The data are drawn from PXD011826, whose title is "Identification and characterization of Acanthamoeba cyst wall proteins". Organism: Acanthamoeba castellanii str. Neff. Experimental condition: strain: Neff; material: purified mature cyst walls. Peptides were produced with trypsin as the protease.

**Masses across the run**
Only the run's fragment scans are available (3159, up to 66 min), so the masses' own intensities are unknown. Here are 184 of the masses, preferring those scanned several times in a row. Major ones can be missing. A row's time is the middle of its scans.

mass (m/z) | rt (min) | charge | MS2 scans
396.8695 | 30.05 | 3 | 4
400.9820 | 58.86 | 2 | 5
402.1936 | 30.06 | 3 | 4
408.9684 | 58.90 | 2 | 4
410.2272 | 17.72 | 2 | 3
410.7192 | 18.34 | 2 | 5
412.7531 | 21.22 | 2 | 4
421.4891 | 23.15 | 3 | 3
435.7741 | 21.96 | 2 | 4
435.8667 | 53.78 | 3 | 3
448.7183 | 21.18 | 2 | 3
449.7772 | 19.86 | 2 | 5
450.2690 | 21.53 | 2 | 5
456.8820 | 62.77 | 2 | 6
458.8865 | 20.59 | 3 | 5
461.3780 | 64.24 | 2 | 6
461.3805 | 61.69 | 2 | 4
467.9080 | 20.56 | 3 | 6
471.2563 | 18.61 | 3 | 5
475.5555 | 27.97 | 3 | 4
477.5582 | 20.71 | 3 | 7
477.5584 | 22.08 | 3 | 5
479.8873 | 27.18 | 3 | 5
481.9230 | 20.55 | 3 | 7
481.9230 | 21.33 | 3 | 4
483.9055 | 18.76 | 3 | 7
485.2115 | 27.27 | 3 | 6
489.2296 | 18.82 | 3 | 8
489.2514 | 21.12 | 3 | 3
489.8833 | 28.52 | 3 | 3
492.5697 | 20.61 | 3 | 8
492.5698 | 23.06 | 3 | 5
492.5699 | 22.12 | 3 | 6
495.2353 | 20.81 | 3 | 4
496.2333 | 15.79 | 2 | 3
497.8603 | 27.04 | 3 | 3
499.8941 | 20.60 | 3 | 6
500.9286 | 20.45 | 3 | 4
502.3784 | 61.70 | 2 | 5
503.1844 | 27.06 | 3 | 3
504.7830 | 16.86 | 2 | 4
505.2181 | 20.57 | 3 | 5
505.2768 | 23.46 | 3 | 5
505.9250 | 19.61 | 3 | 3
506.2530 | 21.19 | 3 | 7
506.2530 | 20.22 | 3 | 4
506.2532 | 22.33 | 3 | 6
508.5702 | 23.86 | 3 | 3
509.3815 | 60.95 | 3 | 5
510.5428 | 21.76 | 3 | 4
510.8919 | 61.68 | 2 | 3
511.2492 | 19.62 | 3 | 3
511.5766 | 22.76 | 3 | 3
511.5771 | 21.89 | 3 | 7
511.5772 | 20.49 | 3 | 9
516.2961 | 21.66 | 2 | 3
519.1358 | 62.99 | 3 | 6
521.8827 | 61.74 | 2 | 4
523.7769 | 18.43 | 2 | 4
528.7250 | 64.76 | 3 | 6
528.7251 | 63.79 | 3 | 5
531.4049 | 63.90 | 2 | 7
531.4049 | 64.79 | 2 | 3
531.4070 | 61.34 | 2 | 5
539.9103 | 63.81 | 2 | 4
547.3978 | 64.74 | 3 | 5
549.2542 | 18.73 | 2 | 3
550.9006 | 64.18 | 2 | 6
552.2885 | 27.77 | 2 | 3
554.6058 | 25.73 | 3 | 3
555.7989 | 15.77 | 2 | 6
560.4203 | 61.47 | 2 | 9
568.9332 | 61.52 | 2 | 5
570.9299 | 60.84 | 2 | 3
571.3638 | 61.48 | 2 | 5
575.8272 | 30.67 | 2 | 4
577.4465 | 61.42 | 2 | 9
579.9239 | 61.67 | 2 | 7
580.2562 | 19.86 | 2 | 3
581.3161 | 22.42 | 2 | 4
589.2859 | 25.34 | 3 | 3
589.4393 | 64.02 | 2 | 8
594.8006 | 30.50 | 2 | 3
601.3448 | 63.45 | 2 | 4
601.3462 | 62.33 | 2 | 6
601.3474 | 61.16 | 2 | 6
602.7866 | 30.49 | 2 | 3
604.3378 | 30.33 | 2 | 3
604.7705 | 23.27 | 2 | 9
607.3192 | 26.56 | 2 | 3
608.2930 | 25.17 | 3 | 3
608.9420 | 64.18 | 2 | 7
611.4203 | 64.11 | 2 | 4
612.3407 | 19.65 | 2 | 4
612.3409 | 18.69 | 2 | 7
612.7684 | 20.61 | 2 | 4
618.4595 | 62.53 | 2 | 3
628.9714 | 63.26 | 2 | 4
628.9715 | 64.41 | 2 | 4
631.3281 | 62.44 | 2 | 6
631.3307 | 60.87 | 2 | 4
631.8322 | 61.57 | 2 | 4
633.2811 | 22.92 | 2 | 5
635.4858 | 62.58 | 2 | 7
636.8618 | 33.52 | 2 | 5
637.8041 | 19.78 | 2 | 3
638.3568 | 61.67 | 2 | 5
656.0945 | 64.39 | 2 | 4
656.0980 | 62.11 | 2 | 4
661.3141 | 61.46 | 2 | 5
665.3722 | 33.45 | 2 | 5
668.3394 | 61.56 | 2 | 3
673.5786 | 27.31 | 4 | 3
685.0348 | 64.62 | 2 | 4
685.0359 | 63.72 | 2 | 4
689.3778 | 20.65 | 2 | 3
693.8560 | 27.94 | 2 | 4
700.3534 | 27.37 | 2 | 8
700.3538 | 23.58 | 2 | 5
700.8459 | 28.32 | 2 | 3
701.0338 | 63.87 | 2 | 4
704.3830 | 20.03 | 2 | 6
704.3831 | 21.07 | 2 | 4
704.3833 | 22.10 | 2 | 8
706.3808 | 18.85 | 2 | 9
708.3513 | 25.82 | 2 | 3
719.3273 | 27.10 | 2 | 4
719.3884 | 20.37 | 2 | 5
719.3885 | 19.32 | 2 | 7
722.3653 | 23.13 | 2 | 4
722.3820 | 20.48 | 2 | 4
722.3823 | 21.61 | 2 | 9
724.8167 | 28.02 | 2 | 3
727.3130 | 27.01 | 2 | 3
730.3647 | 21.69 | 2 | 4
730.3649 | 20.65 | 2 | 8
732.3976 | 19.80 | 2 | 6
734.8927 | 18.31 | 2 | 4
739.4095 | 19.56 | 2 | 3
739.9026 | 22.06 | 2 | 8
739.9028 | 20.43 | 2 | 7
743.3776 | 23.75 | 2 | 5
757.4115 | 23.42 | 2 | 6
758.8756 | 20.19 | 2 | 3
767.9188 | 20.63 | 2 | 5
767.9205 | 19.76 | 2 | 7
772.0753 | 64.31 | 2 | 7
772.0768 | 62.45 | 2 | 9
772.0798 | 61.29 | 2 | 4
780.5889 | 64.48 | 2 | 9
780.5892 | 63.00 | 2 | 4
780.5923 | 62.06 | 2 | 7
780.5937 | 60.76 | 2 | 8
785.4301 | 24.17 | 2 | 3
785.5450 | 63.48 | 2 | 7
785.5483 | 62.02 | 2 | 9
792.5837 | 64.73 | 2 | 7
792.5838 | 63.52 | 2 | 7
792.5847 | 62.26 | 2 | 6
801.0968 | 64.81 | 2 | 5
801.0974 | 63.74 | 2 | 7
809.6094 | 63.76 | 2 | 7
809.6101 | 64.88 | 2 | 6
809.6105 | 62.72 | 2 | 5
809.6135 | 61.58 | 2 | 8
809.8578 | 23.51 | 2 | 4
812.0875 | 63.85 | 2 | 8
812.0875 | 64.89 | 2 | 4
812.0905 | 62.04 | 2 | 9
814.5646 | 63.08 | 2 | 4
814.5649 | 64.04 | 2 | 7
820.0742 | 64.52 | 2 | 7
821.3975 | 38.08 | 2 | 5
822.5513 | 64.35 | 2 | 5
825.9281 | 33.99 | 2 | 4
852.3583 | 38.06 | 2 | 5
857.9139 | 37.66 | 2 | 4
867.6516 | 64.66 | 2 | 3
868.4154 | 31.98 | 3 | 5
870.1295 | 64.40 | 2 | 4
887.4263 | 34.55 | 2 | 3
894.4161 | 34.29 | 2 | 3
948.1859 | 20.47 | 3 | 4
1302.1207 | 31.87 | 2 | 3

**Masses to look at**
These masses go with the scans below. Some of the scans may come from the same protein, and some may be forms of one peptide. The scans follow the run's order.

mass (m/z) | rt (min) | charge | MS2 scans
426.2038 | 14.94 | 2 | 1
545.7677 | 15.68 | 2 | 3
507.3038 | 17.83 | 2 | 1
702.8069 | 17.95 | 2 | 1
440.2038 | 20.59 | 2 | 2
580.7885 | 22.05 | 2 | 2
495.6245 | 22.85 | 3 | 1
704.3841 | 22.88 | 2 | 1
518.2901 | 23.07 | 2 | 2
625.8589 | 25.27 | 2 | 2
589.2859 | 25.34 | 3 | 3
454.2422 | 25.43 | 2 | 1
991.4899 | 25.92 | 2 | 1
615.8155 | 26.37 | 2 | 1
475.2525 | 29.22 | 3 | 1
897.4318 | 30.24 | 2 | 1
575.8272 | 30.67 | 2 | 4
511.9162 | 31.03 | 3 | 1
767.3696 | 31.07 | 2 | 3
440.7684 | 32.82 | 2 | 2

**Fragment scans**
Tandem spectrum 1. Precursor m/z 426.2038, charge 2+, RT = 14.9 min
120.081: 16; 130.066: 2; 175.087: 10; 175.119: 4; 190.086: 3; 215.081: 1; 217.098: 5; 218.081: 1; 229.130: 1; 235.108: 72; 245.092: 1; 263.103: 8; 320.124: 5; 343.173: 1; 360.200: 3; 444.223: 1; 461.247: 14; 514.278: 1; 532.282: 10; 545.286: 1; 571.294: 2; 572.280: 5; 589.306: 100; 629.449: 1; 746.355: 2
Putative peptide: DFGATNAR 90%
Peak annotations:
120.081: 16 = F immonium; 130.066: 2 = none; 175.087: 10 = none; 175.119: 4 = y1; 190.086: 3 = none; 215.081: 1 = none; 217.098: 5 = none; 218.081: 1 = none; 229.130: 1 = y2-NH3; 235.108: 72 = a2; 245.092: 1 = b2-H2O; 263.103: 8 = b2; 320.124: 5 = b3; 343.173: 1 = y3-NH3; 360.200: 3 = y3; 444.223: 1 = y4-NH3; 461.247: 14 = y4; 514.278: 1 = y5-H2O; 532.282: 10 = y5; 545.286: 1 = none; 571.294: 2 = y6-H2O; 572.280: 5 = y6-NH3; 589.306: 100 = y6; 629.449: 1 = none; 746.355: 2 = none

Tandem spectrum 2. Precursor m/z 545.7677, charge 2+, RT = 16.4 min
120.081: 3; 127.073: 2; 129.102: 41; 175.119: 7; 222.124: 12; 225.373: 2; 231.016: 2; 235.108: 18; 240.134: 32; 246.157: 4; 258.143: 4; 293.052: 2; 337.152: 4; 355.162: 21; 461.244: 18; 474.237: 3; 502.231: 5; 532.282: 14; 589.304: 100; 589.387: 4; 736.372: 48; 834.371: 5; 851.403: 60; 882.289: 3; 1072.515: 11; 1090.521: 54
Compared with scan 1, this peptide measures about 239.13 Da heavier. Recurring here: scan 1's y1, y4, y5 and y6. Shifted by that mass: scan 1's b2 to 502.231 (b4 here).
Putative peptide: [Gln->pyro-Glu]-QKDFGATNAR 99%
Peak annotations:
120.081: 3 = F immonium; 127.073: 2 = none; 129.102: 41 = none; 175.119: 7 = y1; 222.124: 12 = b2-H2O; 225.373: 2 = none; 231.016: 2 = none; 235.108: 18 = none; 240.134: 32 = b2; 246.157: 4 = y2; 258.143: 4 = none; 293.052: 2 = none; 337.152: 4 = b3-H2O; 355.162: 21 = b3; 461.244: 18 = y4; 474.237: 3 = a4; 502.231: 5 = b4; 532.282: 14 = y5; 589.304: 100 = y6; 589.387: 4 = none; 736.372: 48 = y7; 834.371: 5 = y8-NH3; 851.403: 60 = y8; 882.289: 3 = none; 1072.515: 11 = none; 1090.521: 54 = precursor

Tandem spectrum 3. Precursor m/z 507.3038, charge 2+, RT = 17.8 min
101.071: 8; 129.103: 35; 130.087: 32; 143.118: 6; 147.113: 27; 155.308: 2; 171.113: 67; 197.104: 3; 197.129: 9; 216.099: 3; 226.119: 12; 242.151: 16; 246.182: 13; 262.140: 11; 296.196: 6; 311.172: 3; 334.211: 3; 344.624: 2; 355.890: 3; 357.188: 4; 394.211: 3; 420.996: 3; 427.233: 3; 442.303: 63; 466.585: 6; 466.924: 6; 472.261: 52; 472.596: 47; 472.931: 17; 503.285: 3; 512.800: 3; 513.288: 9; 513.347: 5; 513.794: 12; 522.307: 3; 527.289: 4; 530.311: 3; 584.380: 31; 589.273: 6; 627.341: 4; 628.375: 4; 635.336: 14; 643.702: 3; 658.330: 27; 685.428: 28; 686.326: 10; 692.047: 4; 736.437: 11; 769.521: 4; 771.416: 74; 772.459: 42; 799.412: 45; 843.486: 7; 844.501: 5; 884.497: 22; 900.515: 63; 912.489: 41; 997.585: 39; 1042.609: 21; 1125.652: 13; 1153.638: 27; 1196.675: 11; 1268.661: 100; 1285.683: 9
Putative peptide: IGASTAAPVVK 99%
Peak annotations:
101.071: 8 = none; 129.103: 35 = y1-H2O; 130.087: 32 = y1-NH3; 143.118: 6 = a2; 147.113: 27 = y1; 155.308: 2 = none; 171.113: 67 = b2; 197.104: 3 = none; 197.129: 9 = none; 216.099: 3 = internal GAS; 226.119: 12 = none; 242.151: 16 = b3; 246.182: 13 = y2; 262.140: 11 = none; 296.196: 6 = internal PVV; 311.172: 3 = b4-H2O; 334.211: 3 = y7-H2O++; 344.624: 2 = none; 355.890: 3 = none; 357.188: 4 = none; 394.211: 3 = none; 420.996: 3 = none; 427.233: 3 = none; 442.303: 63 = y4; 466.585: 6 = none; 466.924: 6 = none; 472.261: 52 = none; 472.596: 47 = none; 472.931: 17 = none; 503.285: 3 = none; 512.800: 3 = none; 513.288: 9 = none; 513.347: 5 = y5; 513.794: 12 = none; 522.307: 3 = none; 527.289: 4 = none; 530.311: 3 = none; 584.380: 31 = y6; 589.273: 6 = none; 627.341: 4 = none; 628.375: 4 = none; 635.336: 14 = none; 643.702: 3 = none; 658.330: 27 = none; 685.428: 28 = y7; 686.326: 10 = none; 692.047: 4 = none; 736.437: 11 = none; 769.521: 4 = none; 771.416: 74 = none; 772.459: 42 = y8; 799.412: 45 = none; 843.486: 7 = y9; 844.501: 5 = none; 884.497: 22 = none; 900.515: 63 = y10; 912.489: 41 = none; 997.585: 39 = none; 1042.609: 21 = none; 1125.652: 13 = none; 1153.638: 27 = none; 1196.675: 11 = none; 1268.661: 100 = none; 1285.683: 9 = none

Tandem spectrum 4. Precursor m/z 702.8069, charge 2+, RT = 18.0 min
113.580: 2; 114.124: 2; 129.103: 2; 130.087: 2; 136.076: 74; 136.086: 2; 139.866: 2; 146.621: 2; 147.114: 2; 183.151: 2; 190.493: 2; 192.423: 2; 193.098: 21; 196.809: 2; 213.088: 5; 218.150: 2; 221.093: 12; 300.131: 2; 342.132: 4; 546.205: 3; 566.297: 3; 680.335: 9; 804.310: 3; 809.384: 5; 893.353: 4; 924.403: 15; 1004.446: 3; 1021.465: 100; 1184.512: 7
Putative peptide: GYYPDENGQYAK 99%
Peak annotations:
113.580: 2 = none; 114.124: 2 = none; 129.103: 2 = y1-H2O; 130.087: 2 = y1-NH3; 136.076: 74 = Y immonium; 136.086: 2 = none; 139.866: 2 = none; 146.621: 2 = none; 147.114: 2 = y1; 183.151: 2 = none; 190.493: 2 = none; 192.423: 2 = none; 193.098: 21 = a2; 196.809: 2 = none; 213.088: 5 = internal PD; 218.150: 2 = y2; 221.093: 12 = b2; 300.131: 2 = internal NGQ; 342.132: 4 = internal PDE; 546.205: 3 = none; 566.297: 3 = y5; 680.335: 9 = y6; 804.310: 3 = none; 809.384: 5 = y7; 893.353: 4 = none; 924.403: 15 = y8; 1004.446: 3 = y9-NH3; 1021.465: 100 = y9; 1184.512: 7 = y10

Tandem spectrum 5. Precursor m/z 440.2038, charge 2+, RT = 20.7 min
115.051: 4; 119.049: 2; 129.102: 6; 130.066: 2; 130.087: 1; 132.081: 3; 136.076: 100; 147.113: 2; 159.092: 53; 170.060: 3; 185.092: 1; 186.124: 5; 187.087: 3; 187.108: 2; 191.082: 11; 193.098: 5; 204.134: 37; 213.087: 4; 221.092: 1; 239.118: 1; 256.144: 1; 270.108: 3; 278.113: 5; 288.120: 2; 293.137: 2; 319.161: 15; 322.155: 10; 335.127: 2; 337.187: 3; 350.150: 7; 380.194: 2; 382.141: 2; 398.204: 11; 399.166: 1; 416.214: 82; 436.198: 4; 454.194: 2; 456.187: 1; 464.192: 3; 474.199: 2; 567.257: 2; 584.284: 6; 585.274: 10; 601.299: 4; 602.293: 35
Putative peptide: GGYWPDGK 99%
Peak annotations:
115.051: 4 = b2; 119.049: 2 = none; 129.102: 6 = y1-H2O; 130.066: 2 = none; 130.087: 1 = y1-NH3; 132.081: 3 = none; 136.076: 100 = Y immonium; 147.113: 2 = y1; 159.092: 53 = W immonium; 170.060: 3 = none; 185.092: 1 = internal PD-CO; 186.124: 5 = y2-H2O; 187.087: 3 = none; 187.108: 2 = y2-NH3; 191.082: 11 = none; 193.098: 5 = internal GY-CO; 204.134: 37 = y2; 213.087: 4 = internal PD; 221.092: 1 = internal GY; 239.118: 1 = none; 256.144: 1 = none; 270.108: 3 = internal PDG; 278.113: 5 = b3; 288.120: 2 = none; 293.137: 2 = y5-NH3++; 319.161: 15 = y3; 322.155: 10 = internal YW-CO; 335.127: 2 = none; 337.187: 3 = none; 350.150: 7 = internal YW; 380.194: 2 = none; 382.141: 2 = none; 398.204: 11 = y4-H2O; 399.166: 1 = internal WPD; 416.214: 82 = y4; 436.198: 4 = a4; 454.194: 2 = none; 456.187: 1 = internal WPDG; 464.192: 3 = b4; 474.199: 2 = none; 567.257: 2 = none; 584.284: 6 = y5-H2O; 585.274: 10 = none; 601.299: 4 = none; 602.293: 35 = y5

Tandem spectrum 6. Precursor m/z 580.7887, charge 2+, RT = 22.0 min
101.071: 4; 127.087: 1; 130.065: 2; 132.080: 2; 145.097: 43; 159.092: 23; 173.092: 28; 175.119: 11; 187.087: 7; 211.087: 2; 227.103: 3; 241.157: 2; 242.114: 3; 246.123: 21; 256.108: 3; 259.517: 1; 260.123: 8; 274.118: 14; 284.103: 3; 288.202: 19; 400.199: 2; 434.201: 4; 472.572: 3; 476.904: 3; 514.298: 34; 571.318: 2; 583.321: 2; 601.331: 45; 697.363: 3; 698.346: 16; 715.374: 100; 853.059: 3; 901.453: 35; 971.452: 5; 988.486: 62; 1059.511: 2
Putative peptide: TASWNSPELR 99%
Peak annotations:
101.071: 4 = none; 127.087: 1 = none; 130.065: 2 = none; 132.080: 2 = none; 145.097: 43 = a2; 159.092: 23 = W immonium; 173.092: 28 = b2; 175.119: 11 = y1; 187.087: 7 = none; 211.087: 2 = none; 227.103: 3 = internal PE; 241.157: 2 = none; 242.114: 3 = b3-H2O; 246.123: 21 = internal SW-CO; 256.108: 3 = internal SW-H2O; 259.517: 1 = none; 260.123: 8 = b3; 274.118: 14 = internal SW; 284.103: 3 = none; 288.202: 19 = y2; 400.199: 2 = none; 434.201: 4 = none; 472.572: 3 = none; 476.904: 3 = none; 514.298: 34 = y4; 571.318: 2 = none; 583.321: 2 = y5-H2O; 601.331: 45 = y5; 697.363: 3 = y6-H2O; 698.346: 16 = y6-NH3; 715.374: 100 = y6; 853.059: 3 = none; 901.453: 35 = y7; 971.452: 5 = y8-NH3; 988.486: 62 = y8; 1059.511: 2 = none

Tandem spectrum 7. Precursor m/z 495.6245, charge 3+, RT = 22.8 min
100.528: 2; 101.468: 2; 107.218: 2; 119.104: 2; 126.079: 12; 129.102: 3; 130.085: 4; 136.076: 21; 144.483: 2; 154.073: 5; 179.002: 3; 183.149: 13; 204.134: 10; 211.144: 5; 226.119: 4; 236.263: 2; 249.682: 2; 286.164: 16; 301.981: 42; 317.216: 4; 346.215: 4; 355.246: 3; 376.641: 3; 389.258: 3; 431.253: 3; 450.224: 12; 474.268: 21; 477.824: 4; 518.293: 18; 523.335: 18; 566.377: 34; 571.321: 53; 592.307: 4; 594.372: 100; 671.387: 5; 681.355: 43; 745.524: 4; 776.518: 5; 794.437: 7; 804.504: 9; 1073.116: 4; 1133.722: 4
Putative peptide: VVRPAAPLYSNLGK 99%
Peak annotations:
100.528: 2 = none; 101.468: 2 = none; 107.218: 2 = none; 119.104: 2 = none; 126.079: 12 = none; 129.102: 3 = y1-H2O; 130.085: 4 = y1-NH3; 136.076: 21 = Y immonium; 144.483: 2 = none; 154.073: 5 = none; 179.002: 3 = none; 183.149: 13 = internal PL-CO; 204.134: 10 = y2; 211.144: 5 = internal PL; 226.119: 4 = none; 236.263: 2 = none; 249.682: 2 = none; 286.164: 16 = none; 301.981: 42 = none; 317.216: 4 = y3; 346.215: 4 = b7++; 355.246: 3 = b3; 376.641: 3 = none; 389.258: 3 = none; 431.253: 3 = y4; 450.224: 12 = none; 474.268: 21 = none; 477.824: 4 = none; 518.293: 18 = y5; 523.335: 18 = b5; 566.377: 34 = a6; 571.321: 53 = none; 592.307: 4 = none; 594.372: 100 = b6; 671.387: 5 = none; 681.355: 43 = y6; 745.524: 4 = none; 776.518: 5 = none; 794.437: 7 = y7; 804.504: 9 = b8; 1073.116: 4 = none; 1133.722: 4 = none

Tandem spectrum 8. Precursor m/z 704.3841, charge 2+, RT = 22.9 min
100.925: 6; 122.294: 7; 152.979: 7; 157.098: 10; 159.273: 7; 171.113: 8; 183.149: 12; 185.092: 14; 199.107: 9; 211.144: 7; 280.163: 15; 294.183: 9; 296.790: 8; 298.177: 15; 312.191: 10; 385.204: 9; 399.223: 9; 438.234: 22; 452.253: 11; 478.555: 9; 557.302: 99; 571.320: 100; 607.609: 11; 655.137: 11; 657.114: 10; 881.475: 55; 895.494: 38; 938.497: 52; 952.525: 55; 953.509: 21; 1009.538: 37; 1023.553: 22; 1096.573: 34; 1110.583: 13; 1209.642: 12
Putative peptide: none found

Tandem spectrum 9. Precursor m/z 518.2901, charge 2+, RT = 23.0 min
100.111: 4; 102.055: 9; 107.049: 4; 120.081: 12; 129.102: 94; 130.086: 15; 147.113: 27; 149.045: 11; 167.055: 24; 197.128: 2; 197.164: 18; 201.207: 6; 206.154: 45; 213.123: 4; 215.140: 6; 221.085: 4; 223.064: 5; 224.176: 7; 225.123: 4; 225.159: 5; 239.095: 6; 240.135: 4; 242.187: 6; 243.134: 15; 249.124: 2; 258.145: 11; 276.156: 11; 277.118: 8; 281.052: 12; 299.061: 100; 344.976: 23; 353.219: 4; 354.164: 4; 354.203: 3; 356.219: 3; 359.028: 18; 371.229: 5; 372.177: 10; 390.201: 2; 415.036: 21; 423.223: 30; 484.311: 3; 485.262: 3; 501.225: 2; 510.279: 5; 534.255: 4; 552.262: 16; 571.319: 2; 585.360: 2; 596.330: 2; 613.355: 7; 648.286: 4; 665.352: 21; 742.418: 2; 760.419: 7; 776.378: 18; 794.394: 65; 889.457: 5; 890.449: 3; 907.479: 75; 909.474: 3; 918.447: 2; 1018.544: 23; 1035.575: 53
Putative peptide: KLEIEFEK 99%
Peak annotations:
100.111: 4 = none; 102.055: 9 = E immonium; 107.049: 4 = none; 120.081: 12 = F immonium; 129.102: 94 = y1-H2O; 130.086: 15 = y1-NH3; 147.113: 27 = y1; 149.045: 11 = none; 167.055: 24 = none; 197.128: 2 = none; 197.164: 18 = none; 201.207: 6 = none; 206.154: 45 = none; 213.123: 4 = none; 215.140: 6 = none; 221.085: 4 = none; 223.064: 5 = none; 224.176: 7 = b2-H2O; 225.123: 4 = none; 225.159: 5 = b2-NH3; 239.095: 6 = none; 240.135: 4 = none; 242.187: 6 = b2; 243.134: 15 = none; 249.124: 2 = none; 258.145: 11 = y2-H2O; 276.156: 11 = y2; 277.118: 8 = none; 281.052: 12 = none; 299.061: 100 = none; 344.976: 23 = none; 353.219: 4 = b3-H2O; 354.164: 4 = internal EIE-H2O; 354.203: 3 = b3-NH3; 356.219: 3 = internal LEI; 359.028: 18 = none; 371.229: 5 = b3; 372.177: 10 = internal EIE; 390.201: 2 = internal IEF; 415.036: 21 = none; 423.223: 30 = y3; 484.311: 3 = b4; 485.262: 3 = internal LEIE; 501.225: 2 = none; 510.279: 5 = none; 534.255: 4 = y4-H2O; 552.262: 16 = y4; 571.319: 2 = none; 585.360: 2 = a5; 596.330: 2 = b5-NH3; 613.355: 7 = b5; 648.286: 4 = none; 665.352: 21 = y5; 742.418: 2 = b6-H2O; 760.419: 7 = b6; 776.378: 18 = y6-H2O; 794.394: 65 = y6; 889.457: 5 = b7; 890.449: 3 = y7-NH3; 907.479: 75 = y7; 909.474: 3 = none; 918.447: 2 = none; 1018.544: 23 = none; 1035.575: 53 = precursor

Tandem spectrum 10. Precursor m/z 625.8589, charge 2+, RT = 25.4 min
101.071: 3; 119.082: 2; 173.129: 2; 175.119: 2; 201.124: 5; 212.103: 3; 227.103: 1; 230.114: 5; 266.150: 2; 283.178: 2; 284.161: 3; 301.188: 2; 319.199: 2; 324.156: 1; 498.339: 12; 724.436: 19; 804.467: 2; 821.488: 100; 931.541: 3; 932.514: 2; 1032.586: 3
Putative peptide: LSTQPPEPLLR 95%
Peak annotations:
101.071: 3 = Q immonium; 119.082: 2 = none; 173.129: 2 = a2; 175.119: 2 = y1; 201.124: 5 = b2; 212.103: 3 = internal TQ-H2O; 227.103: 1 = internal PE; 230.114: 5 = internal TQ; 266.150: 2 = none; 283.178: 2 = none; 284.161: 3 = b3-H2O; 301.188: 2 = none; 319.199: 2 = none; 324.156: 1 = internal PPE; 498.339: 12 = y4; 724.436: 19 = y6; 804.467: 2 = y7-NH3; 821.488: 100 = y7; 931.541: 3 = y8-H2O; 932.514: 2 = y8-NH3; 1032.586: 3 = y9-H2O

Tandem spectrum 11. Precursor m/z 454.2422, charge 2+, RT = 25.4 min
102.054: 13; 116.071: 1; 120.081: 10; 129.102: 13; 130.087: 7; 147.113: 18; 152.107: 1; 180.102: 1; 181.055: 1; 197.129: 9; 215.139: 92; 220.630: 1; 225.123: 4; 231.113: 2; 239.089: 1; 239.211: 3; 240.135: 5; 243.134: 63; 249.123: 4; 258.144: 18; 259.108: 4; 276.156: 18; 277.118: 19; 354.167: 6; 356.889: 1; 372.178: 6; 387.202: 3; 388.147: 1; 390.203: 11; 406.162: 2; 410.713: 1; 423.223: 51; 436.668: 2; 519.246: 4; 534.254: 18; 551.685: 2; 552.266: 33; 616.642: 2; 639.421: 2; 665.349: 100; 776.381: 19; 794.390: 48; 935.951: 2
Relative to scan 9, this peptide measures about 128.10 Da lighter. Shared peaks include that scan's y1, y2, y3, y4, y5 and y6. Shifted by that mass: that scan's b3 to 243.134 (b2 here).
Putative peptide: LEIEFEK 98%
Peak annotations:
102.054: 13 = E immonium; 116.071: 1 = none; 120.081: 10 = F immonium; 129.102: 13 = y1-H2O; 130.087: 7 = y1-NH3; 147.113: 18 = y1; 152.107: 1 = none; 180.102: 1 = none; 181.055: 1 = none; 197.129: 9 = none; 215.139: 92 = a2; 220.630: 1 = none; 225.123: 4 = b2-H2O; 231.113: 2 = none; 239.089: 1 = none; 239.211: 3 = none; 240.135: 5 = none; 243.134: 63 = b2; 249.123: 4 = internal EF-CO; 258.144: 18 = y2-H2O; 259.108: 4 = internal EF-H2O; 276.156: 18 = y2; 277.118: 19 = internal EF; 354.167: 6 = internal EIE-H2O; 356.889: 1 = none; 372.178: 6 = internal EIE; 387.202: 3 = none; 388.147: 1 = internal EFE-H2O; 390.203: 11 = internal IEF; 406.162: 2 = internal EFE; 410.713: 1 = none; 423.223: 51 = y3; 436.668: 2 = none; 519.246: 4 = internal EIEF; 534.254: 18 = y4-H2O; 551.685: 2 = none; 552.266: 33 = y4; 616.642: 2 = none; 639.421: 2 = none; 665.349: 100 = y5; 776.381: 19 = y6-H2O; 794.390: 48 = y6; 935.951: 2 = none

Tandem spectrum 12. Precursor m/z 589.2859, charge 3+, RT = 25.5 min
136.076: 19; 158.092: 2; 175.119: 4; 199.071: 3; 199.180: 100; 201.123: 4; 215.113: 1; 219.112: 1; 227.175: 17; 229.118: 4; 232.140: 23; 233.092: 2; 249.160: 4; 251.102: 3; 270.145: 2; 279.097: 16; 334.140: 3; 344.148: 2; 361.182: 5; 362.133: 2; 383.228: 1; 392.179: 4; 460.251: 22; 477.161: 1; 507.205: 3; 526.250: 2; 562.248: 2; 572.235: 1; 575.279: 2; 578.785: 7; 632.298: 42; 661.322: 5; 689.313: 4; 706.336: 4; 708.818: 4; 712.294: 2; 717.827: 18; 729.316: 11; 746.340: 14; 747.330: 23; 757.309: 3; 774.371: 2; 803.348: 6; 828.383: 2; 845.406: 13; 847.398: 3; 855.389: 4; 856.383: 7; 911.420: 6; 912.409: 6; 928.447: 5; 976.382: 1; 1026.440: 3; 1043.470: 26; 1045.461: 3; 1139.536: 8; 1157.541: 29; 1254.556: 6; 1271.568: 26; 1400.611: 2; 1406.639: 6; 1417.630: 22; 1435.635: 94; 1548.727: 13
Putative peptide: no peptide assigned

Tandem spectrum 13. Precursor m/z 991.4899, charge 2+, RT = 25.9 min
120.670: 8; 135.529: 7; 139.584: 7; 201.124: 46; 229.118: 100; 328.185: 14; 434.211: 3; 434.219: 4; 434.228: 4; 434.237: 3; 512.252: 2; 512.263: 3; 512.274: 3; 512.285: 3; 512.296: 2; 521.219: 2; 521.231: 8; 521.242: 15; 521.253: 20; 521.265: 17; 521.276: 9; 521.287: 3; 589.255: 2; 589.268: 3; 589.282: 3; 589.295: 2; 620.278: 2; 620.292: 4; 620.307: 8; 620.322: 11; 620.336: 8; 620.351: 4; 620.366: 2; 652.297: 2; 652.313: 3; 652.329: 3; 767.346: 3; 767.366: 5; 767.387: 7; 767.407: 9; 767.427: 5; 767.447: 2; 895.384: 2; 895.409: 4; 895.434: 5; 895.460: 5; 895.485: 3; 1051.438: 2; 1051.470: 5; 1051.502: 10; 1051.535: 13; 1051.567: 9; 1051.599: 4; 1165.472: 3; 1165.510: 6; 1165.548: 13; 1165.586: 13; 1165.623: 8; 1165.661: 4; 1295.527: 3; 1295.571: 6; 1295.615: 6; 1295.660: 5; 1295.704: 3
Putative peptide: VEVTTSAENGVQFVSSAEK 98%
Peak annotations:
120.670: 8 = none; 135.529: 7 = none; 139.584: 7 = none; 201.124: 46 = a2; 229.118: 100 = b2; 328.185: 14 = b3; 434.211: 3 = none; 434.219: 4 = none; 434.228: 4 = y4; 434.237: 3 = none; 512.252: 2 = none; 512.263: 3 = none; 512.274: 3 = b5-H2O; 512.285: 3 = none; 512.296: 2 = none; 521.219: 2 = none; 521.231: 8 = none; 521.242: 15 = none; 521.253: 20 = y5; 521.265: 17 = none; 521.276: 9 = none; 521.287: 3 = none; 589.255: 2 = none; 589.268: 3 = none; 589.282: 3 = none; 589.295: 2 = none; 620.278: 2 = none; 620.292: 4 = none; 620.307: 8 = none; 620.322: 11 = y6; 620.336: 8 = none; 620.351: 4 = none; 620.366: 2 = none; 652.297: 2 = none; 652.313: 3 = none; 652.329: 3 = none; 767.346: 3 = none; 767.366: 5 = none; 767.387: 7 = y7; 767.407: 9 = none; 767.427: 5 = none; 767.447: 2 = none; 895.384: 2 = none; 895.409: 4 = none; 895.434: 5 = none; 895.460: 5 = y8; 895.485: 3 = none; 1051.438: 2 = none; 1051.470: 5 = none; 1051.502: 10 = none; 1051.535: 13 = y10; 1051.567: 9 = none; 1051.599: 4 = none; 1165.472: 3 = none; 1165.510: 6 = none; 1165.548: 13 = none; 1165.586: 13 = y11; 1165.623: 8 = none; 1165.661: 4 = none; 1295.527: 3 = none; 1295.571: 6 = none; 1295.615: 6 = none; 1295.660: 5 = none; 1295.704: 3 = none

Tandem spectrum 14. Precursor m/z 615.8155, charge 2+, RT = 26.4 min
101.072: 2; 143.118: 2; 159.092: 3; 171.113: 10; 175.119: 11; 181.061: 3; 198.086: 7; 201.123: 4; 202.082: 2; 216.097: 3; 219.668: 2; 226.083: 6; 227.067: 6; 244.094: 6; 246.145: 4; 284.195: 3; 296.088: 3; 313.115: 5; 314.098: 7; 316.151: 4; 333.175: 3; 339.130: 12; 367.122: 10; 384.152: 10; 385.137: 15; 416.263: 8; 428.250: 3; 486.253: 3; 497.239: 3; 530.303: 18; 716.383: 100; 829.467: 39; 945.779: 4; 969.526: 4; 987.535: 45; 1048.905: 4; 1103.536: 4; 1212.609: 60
Putative peptide: QDSAIWNLQR 98%
Peak annotations:
101.072: 2 = a1; 143.118: 2 = none; 159.092: 3 = W immonium; 171.113: 10 = none; 175.119: 11 = y1; 181.061: 3 = none; 198.086: 7 = none; 201.123: 4 = none; 202.082: 2 = none; 216.097: 3 = a2; 219.668: 2 = none; 226.083: 6 = b2-H2O; 227.067: 6 = b2-NH3; 244.094: 6 = b2; 246.145: 4 = none; 284.195: 3 = none; 296.088: 3 = none; 313.115: 5 = b3-H2O; 314.098: 7 = b3-NH3; 316.151: 4 = none; 333.175: 3 = none; 339.130: 12 = none; 367.122: 10 = none; 384.152: 10 = b4-H2O; 385.137: 15 = b4-NH3; 416.263: 8 = y3; 428.250: 3 = none; 486.253: 3 = none; 497.239: 3 = b5-H2O; 530.303: 18 = y4; 716.383: 100 = y5; 829.467: 39 = y6; 945.779: 4 = none; 969.526: 4 = y8-H2O; 987.535: 45 = y8; 1048.905: 4 = none; 1103.536: 4 = none; 1212.609: 60 = none

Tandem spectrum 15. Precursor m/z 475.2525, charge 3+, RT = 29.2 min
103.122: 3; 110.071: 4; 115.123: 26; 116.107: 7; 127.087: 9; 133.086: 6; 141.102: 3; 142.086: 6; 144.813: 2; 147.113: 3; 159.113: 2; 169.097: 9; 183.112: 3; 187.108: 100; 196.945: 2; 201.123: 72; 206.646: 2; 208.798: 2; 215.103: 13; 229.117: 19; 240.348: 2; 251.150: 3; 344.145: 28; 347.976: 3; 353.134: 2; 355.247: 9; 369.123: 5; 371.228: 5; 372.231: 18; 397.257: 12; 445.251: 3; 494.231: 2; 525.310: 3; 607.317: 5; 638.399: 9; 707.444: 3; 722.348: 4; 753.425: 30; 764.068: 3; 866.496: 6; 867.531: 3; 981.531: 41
Putative peptide: DVDIDIDIQHLK 99%
Peak annotations:
103.122: 3 = none; 110.071: 4 = H immonium; 115.123: 26 = none; 116.107: 7 = none; 127.087: 9 = none; 133.086: 6 = none; 141.102: 3 = none; 142.086: 6 = none; 144.813: 2 = none; 147.113: 3 = y1; 159.113: 2 = none; 169.097: 9 = none; 183.112: 3 = none; 187.108: 100 = a2; 196.945: 2 = none; 201.123: 72 = internal DI-CO; 206.646: 2 = none; 208.798: 2 = none; 215.103: 13 = b2; 229.117: 19 = internal DI; 240.348: 2 = none; 251.150: 3 = internal HL; 344.145: 28 = internal DID; 347.976: 3 = none; 353.134: 2 = none; 355.247: 9 = none; 369.123: 5 = none; 371.228: 5 = none; 372.231: 18 = none; 397.257: 12 = y3; 445.251: 3 = none; 494.231: 2 = none; 525.310: 3 = y4; 607.317: 5 = none; 638.399: 9 = y5; 707.444: 3 = none; 722.348: 4 = none; 753.425: 30 = y6; 764.068: 3 = none; 866.496: 6 = y7; 867.531: 3 = none; 981.531: 41 = y8

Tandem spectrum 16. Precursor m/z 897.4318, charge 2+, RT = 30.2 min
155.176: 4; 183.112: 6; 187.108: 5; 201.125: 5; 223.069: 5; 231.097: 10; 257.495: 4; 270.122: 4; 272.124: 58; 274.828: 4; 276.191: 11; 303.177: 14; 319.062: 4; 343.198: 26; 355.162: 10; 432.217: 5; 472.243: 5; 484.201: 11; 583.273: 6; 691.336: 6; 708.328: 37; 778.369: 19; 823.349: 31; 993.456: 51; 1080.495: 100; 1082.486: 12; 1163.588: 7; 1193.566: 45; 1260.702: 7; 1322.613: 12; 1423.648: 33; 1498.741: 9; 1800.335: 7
Putative peptide: VGDVTELSGIDFEEAGR 99%
Peak annotations:
155.176: 4 = none; 183.112: 6 = none; 187.108: 5 = none; 201.125: 5 = none; 223.069: 5 = none; 231.097: 10 = internal TE; 257.495: 4 = none; 270.122: 4 = none; 272.124: 58 = b3; 274.828: 4 = none; 276.191: 11 = none; 303.177: 14 = y3; 319.062: 4 = none; 343.198: 26 = none; 355.162: 10 = none; 432.217: 5 = y4; 472.243: 5 = b5; 484.201: 11 = none; 583.273: 6 = b6-H2O; 691.336: 6 = none; 708.328: 37 = y6; 778.369: 19 = none; 823.349: 31 = y7; 993.456: 51 = y9; 1080.495: 100 = y10; 1082.486: 12 = none; 1163.588: 7 = none; 1193.566: 45 = y11; 1260.702: 7 = none; 1322.613: 12 = y12; 1423.648: 33 = y13; 1498.741: 9 = none; 1800.335: 7 = none

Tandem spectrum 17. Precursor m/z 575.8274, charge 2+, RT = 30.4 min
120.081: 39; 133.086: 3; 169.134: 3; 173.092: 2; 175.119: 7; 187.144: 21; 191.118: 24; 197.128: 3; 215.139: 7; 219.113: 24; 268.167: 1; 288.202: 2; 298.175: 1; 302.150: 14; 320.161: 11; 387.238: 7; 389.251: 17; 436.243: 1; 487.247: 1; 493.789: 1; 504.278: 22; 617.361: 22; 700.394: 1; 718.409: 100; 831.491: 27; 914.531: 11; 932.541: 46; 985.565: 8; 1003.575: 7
Putative peptide: FATITLDTLR 99%
Peak annotations:
120.081: 39 = F immonium; 133.086: 3 = none; 169.134: 3 = none; 173.092: 2 = internal AT; 175.119: 7 = y1; 187.144: 21 = internal TI-CO; 191.118: 24 = a2; 197.128: 3 = internal TI-H2O; 215.139: 7 = internal TI; 219.113: 24 = b2; 268.167: 1 = none; 288.202: 2 = y2; 298.175: 1 = none; 302.150: 14 = b3-H2O; 320.161: 11 = b3; 387.238: 7 = none; 389.251: 17 = y3; 436.243: 1 = none; 487.247: 1 = y4-NH3; 493.789: 1 = none; 504.278: 22 = y4; 617.361: 22 = y5; 700.394: 1 = y6-H2O; 718.409: 100 = y6; 831.491: 27 = y7; 914.531: 11 = y8-H2O; 932.541: 46 = y8; 985.565: 8 = y9-H2O; 1003.575: 7 = y9

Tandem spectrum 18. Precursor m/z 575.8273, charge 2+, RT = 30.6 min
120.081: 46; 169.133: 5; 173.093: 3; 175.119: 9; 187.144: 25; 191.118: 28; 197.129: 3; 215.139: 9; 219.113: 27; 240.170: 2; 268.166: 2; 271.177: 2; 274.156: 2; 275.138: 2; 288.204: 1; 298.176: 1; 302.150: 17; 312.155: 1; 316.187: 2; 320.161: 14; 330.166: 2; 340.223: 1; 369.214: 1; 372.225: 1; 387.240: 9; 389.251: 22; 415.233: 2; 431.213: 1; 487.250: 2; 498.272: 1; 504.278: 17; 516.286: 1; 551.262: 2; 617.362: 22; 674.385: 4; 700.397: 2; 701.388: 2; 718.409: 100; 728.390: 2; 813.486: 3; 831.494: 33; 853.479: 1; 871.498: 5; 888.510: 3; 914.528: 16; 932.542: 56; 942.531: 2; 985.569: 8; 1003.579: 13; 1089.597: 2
Same precursor as scan 17 and at about the same time. Recurring here: that scan's y2, y3, y4, y5, y6, y7, y8 and y9.
Putative peptide: FATITLDTLR 99%
Peak annotations:
120.081: 46 = F immonium; 169.133: 5 = none; 173.093: 3 = internal AT; 175.119: 9 = y1; 187.144: 25 = internal TI-CO; 191.118: 28 = a2; 197.129: 3 = internal TI-H2O; 215.139: 9 = internal TI; 219.113: 27 = b2; 240.170: 2 = none; 268.166: 2 = none; 271.177: 2 = y2-NH3; 274.156: 2 = none; 275.138: 2 = none; 288.204: 1 = y2; 298.176: 1 = internal TIT-H2O; 302.150: 17 = b3-H2O; 312.155: 1 = internal TLD-H2O; 316.187: 2 = internal TIT; 320.161: 14 = b3; 330.166: 2 = internal TLD; 340.223: 1 = none; 369.214: 1 = none; 372.225: 1 = y3-NH3; 387.240: 9 = none; 389.251: 22 = y3; 415.233: 2 = b4-H2O; 431.213: 1 = internal TLDT; 487.250: 2 = y4-NH3; 498.272: 1 = none; 504.278: 17 = y4; 516.286: 1 = b5-H2O; 551.262: 2 = none; 617.362: 22 = y5; 674.385: 4 = none; 700.397: 2 = y6-H2O; 701.388: 2 = y6-NH3; 718.409: 100 = y6; 728.390: 2 = none; 813.486: 3 = y7-H2O; 831.494: 33 = y7; 853.479: 1 = none; 871.498: 5 = none; 888.510: 3 = none; 914.528: 16 = y8-H2O; 932.542: 56 = y8; 942.531: 2 = none; 985.569: 8 = y9-H2O; 1003.579: 13 = y9; 1089.597: 2 = none

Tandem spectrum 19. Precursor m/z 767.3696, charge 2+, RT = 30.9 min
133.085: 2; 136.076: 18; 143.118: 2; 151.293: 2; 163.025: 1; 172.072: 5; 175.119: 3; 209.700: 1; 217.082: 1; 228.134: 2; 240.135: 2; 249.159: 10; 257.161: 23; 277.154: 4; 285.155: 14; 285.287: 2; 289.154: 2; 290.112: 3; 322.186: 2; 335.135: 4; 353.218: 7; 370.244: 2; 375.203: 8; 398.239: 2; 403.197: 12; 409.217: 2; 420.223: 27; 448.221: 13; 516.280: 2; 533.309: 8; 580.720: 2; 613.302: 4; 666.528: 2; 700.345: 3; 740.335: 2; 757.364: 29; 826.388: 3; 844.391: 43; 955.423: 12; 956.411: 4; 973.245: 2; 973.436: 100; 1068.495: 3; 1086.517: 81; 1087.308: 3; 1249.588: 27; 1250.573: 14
Putative peptide: GGGLYLESGSGFSFR 99%
Peak annotations:
133.085: 2 = none; 136.076: 18 = Y immonium; 143.118: 2 = none; 151.293: 2 = none; 163.025: 1 = none; 172.072: 5 = b3; 175.119: 3 = y1; 209.700: 1 = none; 217.082: 1 = internal ES; 228.134: 2 = internal GGL; 240.135: 2 = none; 249.159: 10 = internal LY-CO; 257.161: 23 = a4; 277.154: 4 = internal LY; 285.155: 14 = b4; 285.287: 2 = none; 289.154: 2 = none; 290.112: 3 = none; 322.186: 2 = y2; 335.135: 4 = none; 353.218: 7 = none; 370.244: 2 = none; 375.203: 8 = none; 398.239: 2 = none; 403.197: 12 = none; 409.217: 2 = y3; 420.223: 27 = a5; 448.221: 13 = b5; 516.280: 2 = none; 533.309: 8 = none; 580.720: 2 = none; 613.302: 4 = y5; 666.528: 2 = none; 700.345: 3 = y6; 740.335: 2 = y7-NH3; 757.364: 29 = y7; 826.388: 3 = y8-H2O; 844.391: 43 = y8; 955.423: 12 = y9-H2O; 956.411: 4 = y9-NH3; 973.245: 2 = none; 973.436: 100 = y9; 1068.495: 3 = y10-H2O; 1086.517: 81 = y10; 1087.308: 3 = none; 1249.588: 27 = y11; 1250.573: 14 = none

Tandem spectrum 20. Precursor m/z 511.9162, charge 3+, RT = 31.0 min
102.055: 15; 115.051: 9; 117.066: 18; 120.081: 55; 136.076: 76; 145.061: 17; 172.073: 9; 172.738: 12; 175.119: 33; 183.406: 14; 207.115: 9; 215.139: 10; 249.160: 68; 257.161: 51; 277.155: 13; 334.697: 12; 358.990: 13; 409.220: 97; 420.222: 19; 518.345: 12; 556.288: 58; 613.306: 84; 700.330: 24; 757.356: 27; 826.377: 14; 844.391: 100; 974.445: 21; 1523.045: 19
The same neutral mass as scan 19, at another charge and at about the same time. Recurring here: that scan's b3, y1, y3, y5, y6, y7 and y8.
Putative peptide: GGGLYLESGSGFSFR 99%
Peak annotations:
102.055: 15 = E immonium; 115.051: 9 = b2; 117.066: 18 = internal SG-CO; 120.081: 55 = F immonium; 136.076: 76 = Y immonium; 145.061: 17 = internal SG; 172.073: 9 = b3; 172.738: 12 = none; 175.119: 33 = y1; 183.406: 14 = none; 207.115: 9 = none; 215.139: 10 = none; 249.160: 68 = internal LY-CO; 257.161: 51 = none; 277.155: 13 = internal LY; 334.697: 12 = none; 358.990: 13 = none; 409.220: 97 = y3; 420.222: 19 = none; 518.345: 12 = none; 556.288: 58 = y4; 613.306: 84 = y5; 700.330: 24 = y6; 757.356: 27 = y7; 826.377: 14 = y8-H2O; 844.391: 100 = y8; 974.445: 21 = none; 1523.045: 19 = none

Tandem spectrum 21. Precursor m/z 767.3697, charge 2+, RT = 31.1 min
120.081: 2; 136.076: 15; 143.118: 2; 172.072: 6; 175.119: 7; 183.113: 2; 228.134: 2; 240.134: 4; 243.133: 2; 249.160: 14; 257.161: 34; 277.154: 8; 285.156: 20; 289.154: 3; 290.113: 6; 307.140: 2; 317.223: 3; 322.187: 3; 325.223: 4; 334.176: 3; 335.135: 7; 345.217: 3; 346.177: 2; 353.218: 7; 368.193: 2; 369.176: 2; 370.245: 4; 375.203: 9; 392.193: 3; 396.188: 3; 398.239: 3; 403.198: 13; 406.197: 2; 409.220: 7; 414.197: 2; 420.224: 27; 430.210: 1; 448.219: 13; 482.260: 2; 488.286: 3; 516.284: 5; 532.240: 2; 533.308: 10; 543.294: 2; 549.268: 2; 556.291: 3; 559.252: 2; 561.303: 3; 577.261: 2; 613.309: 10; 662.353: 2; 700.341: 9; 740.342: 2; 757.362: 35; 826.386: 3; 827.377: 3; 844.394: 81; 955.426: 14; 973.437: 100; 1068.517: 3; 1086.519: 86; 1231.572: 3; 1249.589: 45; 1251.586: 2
Same precursor as scan 19 and at about the same time. The peaks in common include that scan's y3, y5, y6, y7, y8, y9, y10 and y11.
Putative peptide: GGGLYLESGSGFSFR 99%
Peak annotations:
120.081: 2 = F immonium; 136.076: 15 = Y immonium; 143.118: 2 = none; 172.072: 6 = b3; 175.119: 7 = y1; 183.113: 2 = none; 228.134: 2 = internal GGL; 240.134: 4 = none; 243.133: 2 = internal LE; 249.160: 14 = internal LY-CO; 257.161: 34 = a4; 277.154: 8 = internal LY; 285.156: 20 = b4; 289.154: 3 = none; 290.113: 6 = none; 307.140: 2 = none; 317.223: 3 = none; 322.187: 3 = y2; 325.223: 4 = none; 334.176: 3 = internal GLY; 335.135: 7 = none; 345.217: 3 = none; 346.177: 2 = none; 353.218: 7 = none; 368.193: 2 = none; 369.176: 2 = none; 370.245: 4 = none; 375.203: 9 = none; 392.193: 3 = y3-NH3; 396.188: 3 = none; 398.239: 3 = none; 403.198: 13 = none; 406.197: 2 = internal YLE; 409.220: 7 = y3; 414.197: 2 = none; 420.224: 27 = a5; 430.210: 1 = b5-H2O; 448.219: 13 = b5; 482.260: 2 = none; 488.286: 3 = none; 516.284: 5 = none; 532.240: 2 = none; 533.308: 10 = a6; 543.294: 2 = b6-H2O; 549.268: 2 = none; 556.291: 3 = y4; 559.252: 2 = none; 561.303: 3 = b6; 577.261: 2 = none; 613.309: 10 = y5; 662.353: 2 = none; 700.341: 9 = y6; 740.342: 2 = y7-NH3; 757.362: 35 = y7; 826.386: 3 = y8-H2O; 827.377: 3 = none; 844.394: 81 = y8; 955.426: 14 = y9-H2O; 973.437: 100 = y9; 1068.517: 3 = y10-H2O; 1086.519: 86 = y10; 1231.572: 3 = y11-H2O; 1249.589: 45 = y11; 1251.586: 2 = none

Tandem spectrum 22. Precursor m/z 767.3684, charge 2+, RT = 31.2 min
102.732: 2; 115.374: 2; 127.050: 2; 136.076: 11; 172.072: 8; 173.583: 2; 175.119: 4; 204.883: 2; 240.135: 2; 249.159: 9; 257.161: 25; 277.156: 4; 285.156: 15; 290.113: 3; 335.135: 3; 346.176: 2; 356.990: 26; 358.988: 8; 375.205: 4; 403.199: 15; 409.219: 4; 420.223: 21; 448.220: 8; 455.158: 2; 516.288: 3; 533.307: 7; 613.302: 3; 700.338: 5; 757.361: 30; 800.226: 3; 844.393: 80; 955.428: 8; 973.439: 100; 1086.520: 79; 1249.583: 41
The same precursor as scan 19 and at about the same time. Shared peaks include scan 19's y3, y5, y6, y7, y8, y9, y10 and y11.
Putative peptide: GGGLYLESGSGFSFR 99%
Peak annotations:
102.732: 2 = none; 115.374: 2 = none; 127.050: 2 = none; 136.076: 11 = Y immonium; 172.072: 8 = b3; 173.583: 2 = none; 175.119: 4 = y1; 204.883: 2 = none; 240.135: 2 = none; 249.159: 9 = internal LY-CO; 257.161: 25 = a4; 277.156: 4 = internal LY; 285.156: 15 = b4; 290.113: 3 = none; 335.135: 3 = none; 346.176: 2 = none; 356.990: 26 = none; 358.988: 8 = none; 375.205: 4 = none; 403.199: 15 = none; 409.219: 4 = y3; 420.223: 21 = a5; 448.220: 8 = b5; 455.158: 2 = none; 516.288: 3 = none; 533.307: 7 = none; 613.302: 3 = y5; 700.338: 5 = y6; 757.361: 30 = y7; 800.226: 3 = none; 844.393: 80 = y8; 955.428: 8 = y9-H2O; 973.439: 100 = y9; 1086.520: 79 = y10; 1249.583: 41 = y11

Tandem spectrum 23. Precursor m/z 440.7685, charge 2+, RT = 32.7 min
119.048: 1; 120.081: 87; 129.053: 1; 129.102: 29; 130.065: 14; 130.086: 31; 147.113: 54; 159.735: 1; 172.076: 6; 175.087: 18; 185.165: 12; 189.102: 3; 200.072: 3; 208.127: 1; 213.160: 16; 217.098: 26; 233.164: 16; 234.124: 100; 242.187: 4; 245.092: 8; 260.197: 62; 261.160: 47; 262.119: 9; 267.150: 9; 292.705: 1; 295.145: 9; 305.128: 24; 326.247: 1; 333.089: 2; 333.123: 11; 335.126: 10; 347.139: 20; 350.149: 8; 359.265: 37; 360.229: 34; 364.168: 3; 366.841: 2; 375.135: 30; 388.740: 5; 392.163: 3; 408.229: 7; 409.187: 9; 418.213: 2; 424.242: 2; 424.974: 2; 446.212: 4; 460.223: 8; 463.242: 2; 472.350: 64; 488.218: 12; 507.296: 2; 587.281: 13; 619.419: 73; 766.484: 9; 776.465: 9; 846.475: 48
Putative peptide: NFFIVIK 99%
Peak annotations:
119.048: 1 = none; 120.081: 87 = F immonium; 129.053: 1 = none; 129.102: 29 = y1-H2O; 130.065: 14 = none; 130.086: 31 = y1-NH3; 147.113: 54 = y1; 159.735: 1 = none; 172.076: 6 = none; 175.087: 18 = none; 185.165: 12 = internal IV-CO; 189.102: 3 = none; 200.072: 3 = none; 208.127: 1 = none; 213.160: 16 = internal IV; 217.098: 26 = none; 233.164: 16 = internal FI-CO; 234.124: 100 = a2; 242.187: 4 = y2-H2O; 245.092: 8 = b2-NH3; 260.197: 62 = y2; 261.160: 47 = internal FI; 262.119: 9 = b2; 267.150: 9 = internal FF-CO; 292.705: 1 = none; 295.145: 9 = internal FF; 305.128: 24 = none; 326.247: 1 = internal IVI; 333.089: 2 = none; 333.123: 11 = none; 335.126: 10 = none; 347.139: 20 = none; 350.149: 8 = none; 359.265: 37 = y3; 360.229: 34 = internal FIV; 364.168: 3 = none; 366.841: 2 = none; 375.135: 30 = none; 388.740: 5 = none; 392.163: 3 = b3-NH3; 408.229: 7 = internal FFI; 409.187: 9 = b3; 418.213: 2 = none; 424.242: 2 = none; 424.974: 2 = none; 446.212: 4 = none; 460.223: 8 = none; 463.242: 2 = none; 472.350: 64 = y4; 488.218: 12 = none; 507.296: 2 = internal FFIV; 587.281: 13 = none; 619.419: 73 = y5; 766.484: 9 = y6; 776.465: 9 = none; 846.475: 48 = none

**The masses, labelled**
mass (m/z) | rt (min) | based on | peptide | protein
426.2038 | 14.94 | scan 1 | DFGATNAR | Choice-of-anchor A domain-containing protein (L8GRM4)
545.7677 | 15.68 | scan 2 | [Gln->pyro-Glu]-QKDFGATNAR | Choice-of-anchor A domain-containing protein (L8GRM4)
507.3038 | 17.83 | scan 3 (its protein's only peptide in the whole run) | IGASTAAPVVK | Cellulose binding domain containing protein (L8HBQ6) (rests on one peptide)
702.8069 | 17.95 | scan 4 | GYYPDENGQYAK | Uncharacterized protein (L8GJH8)
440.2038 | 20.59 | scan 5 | GGYWPDGK | a variant or close relative of Uncharacterized protein (L8GJH8)
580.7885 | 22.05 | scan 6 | TASWNSPELR | Uncharacterized protein (L8HAX9)
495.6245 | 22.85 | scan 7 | VVRPAAPLYSNLGK | Eukaryotic porin protein (L8GMR7)
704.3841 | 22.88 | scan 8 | unlabelled | -
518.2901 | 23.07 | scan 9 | KLEIEFEK | Uncharacterized protein (L8HHM4)
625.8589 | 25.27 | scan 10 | LSTQPPEPLLR | Uncharacterized protein (L8HMK1)
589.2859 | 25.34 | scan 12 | unlabelled | -
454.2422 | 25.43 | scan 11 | LEIEFEK | Uncharacterized protein (L8HHM4)
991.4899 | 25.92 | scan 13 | VEVTTSAENGVQFVSSAEK | Eukaryotic porin protein (L8GMR7)
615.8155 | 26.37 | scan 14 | QDSAIWNLQR | Peptidase S8 and S53 subtilisin kexin sedolisin, putative (L8GS49)
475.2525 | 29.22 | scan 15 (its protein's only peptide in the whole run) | DVDIDIDIQHLK | Uncharacterized protein (L8H2Q6) (rests on one peptide)
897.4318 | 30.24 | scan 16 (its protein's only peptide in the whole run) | VGDVTELSGIDFEEAGR | Choice-of-anchor A domain-containing protein (L8H3L4) (rests on one peptide)
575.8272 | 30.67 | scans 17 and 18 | FATITLDTLR | NHL repeatcontaining protein (L8GLW2)
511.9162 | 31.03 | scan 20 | GGGLYLESGSGFSFR | NHL repeatcontaining protein (L8GLW2)
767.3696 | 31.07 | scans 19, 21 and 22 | GGGLYLESGSGFSFR | NHL repeatcontaining protein (L8GLW2)
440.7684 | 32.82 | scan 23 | NFFIVIK | Uncharacterized protein (L8HHM4)

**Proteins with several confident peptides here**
- Scans 1 and 2: 2 peptides of Choice-of-anchor A domain-containing protein (ACA1_164810, L8GRM4). These scans cover residues 377-386 of its 532 residues.
- Scans 4 and 5: 2 peptides of Uncharacterized protein (ACA1_374130, L8GJH8) or of its close relatives.
- Scans 7 and 13: 2 peptides of Eukaryotic porin protein (ACA1_105930, L8GMR7). These scans cover residues 19-32 and 48-66 of its 319 residues.
- Scans 9, 11 and 23: 3 peptides of Uncharacterized protein (ACA1_376780, L8HHM4). These scans cover residues 73-87 of its 91 residues.
- Scans 17, 18, 19, 20, 21 and 22: 2 peptides of NHL repeatcontaining protein (ACA1_366130, L8GLW2). These scans cover residues 133-142 and 151-165 of its 233 residues.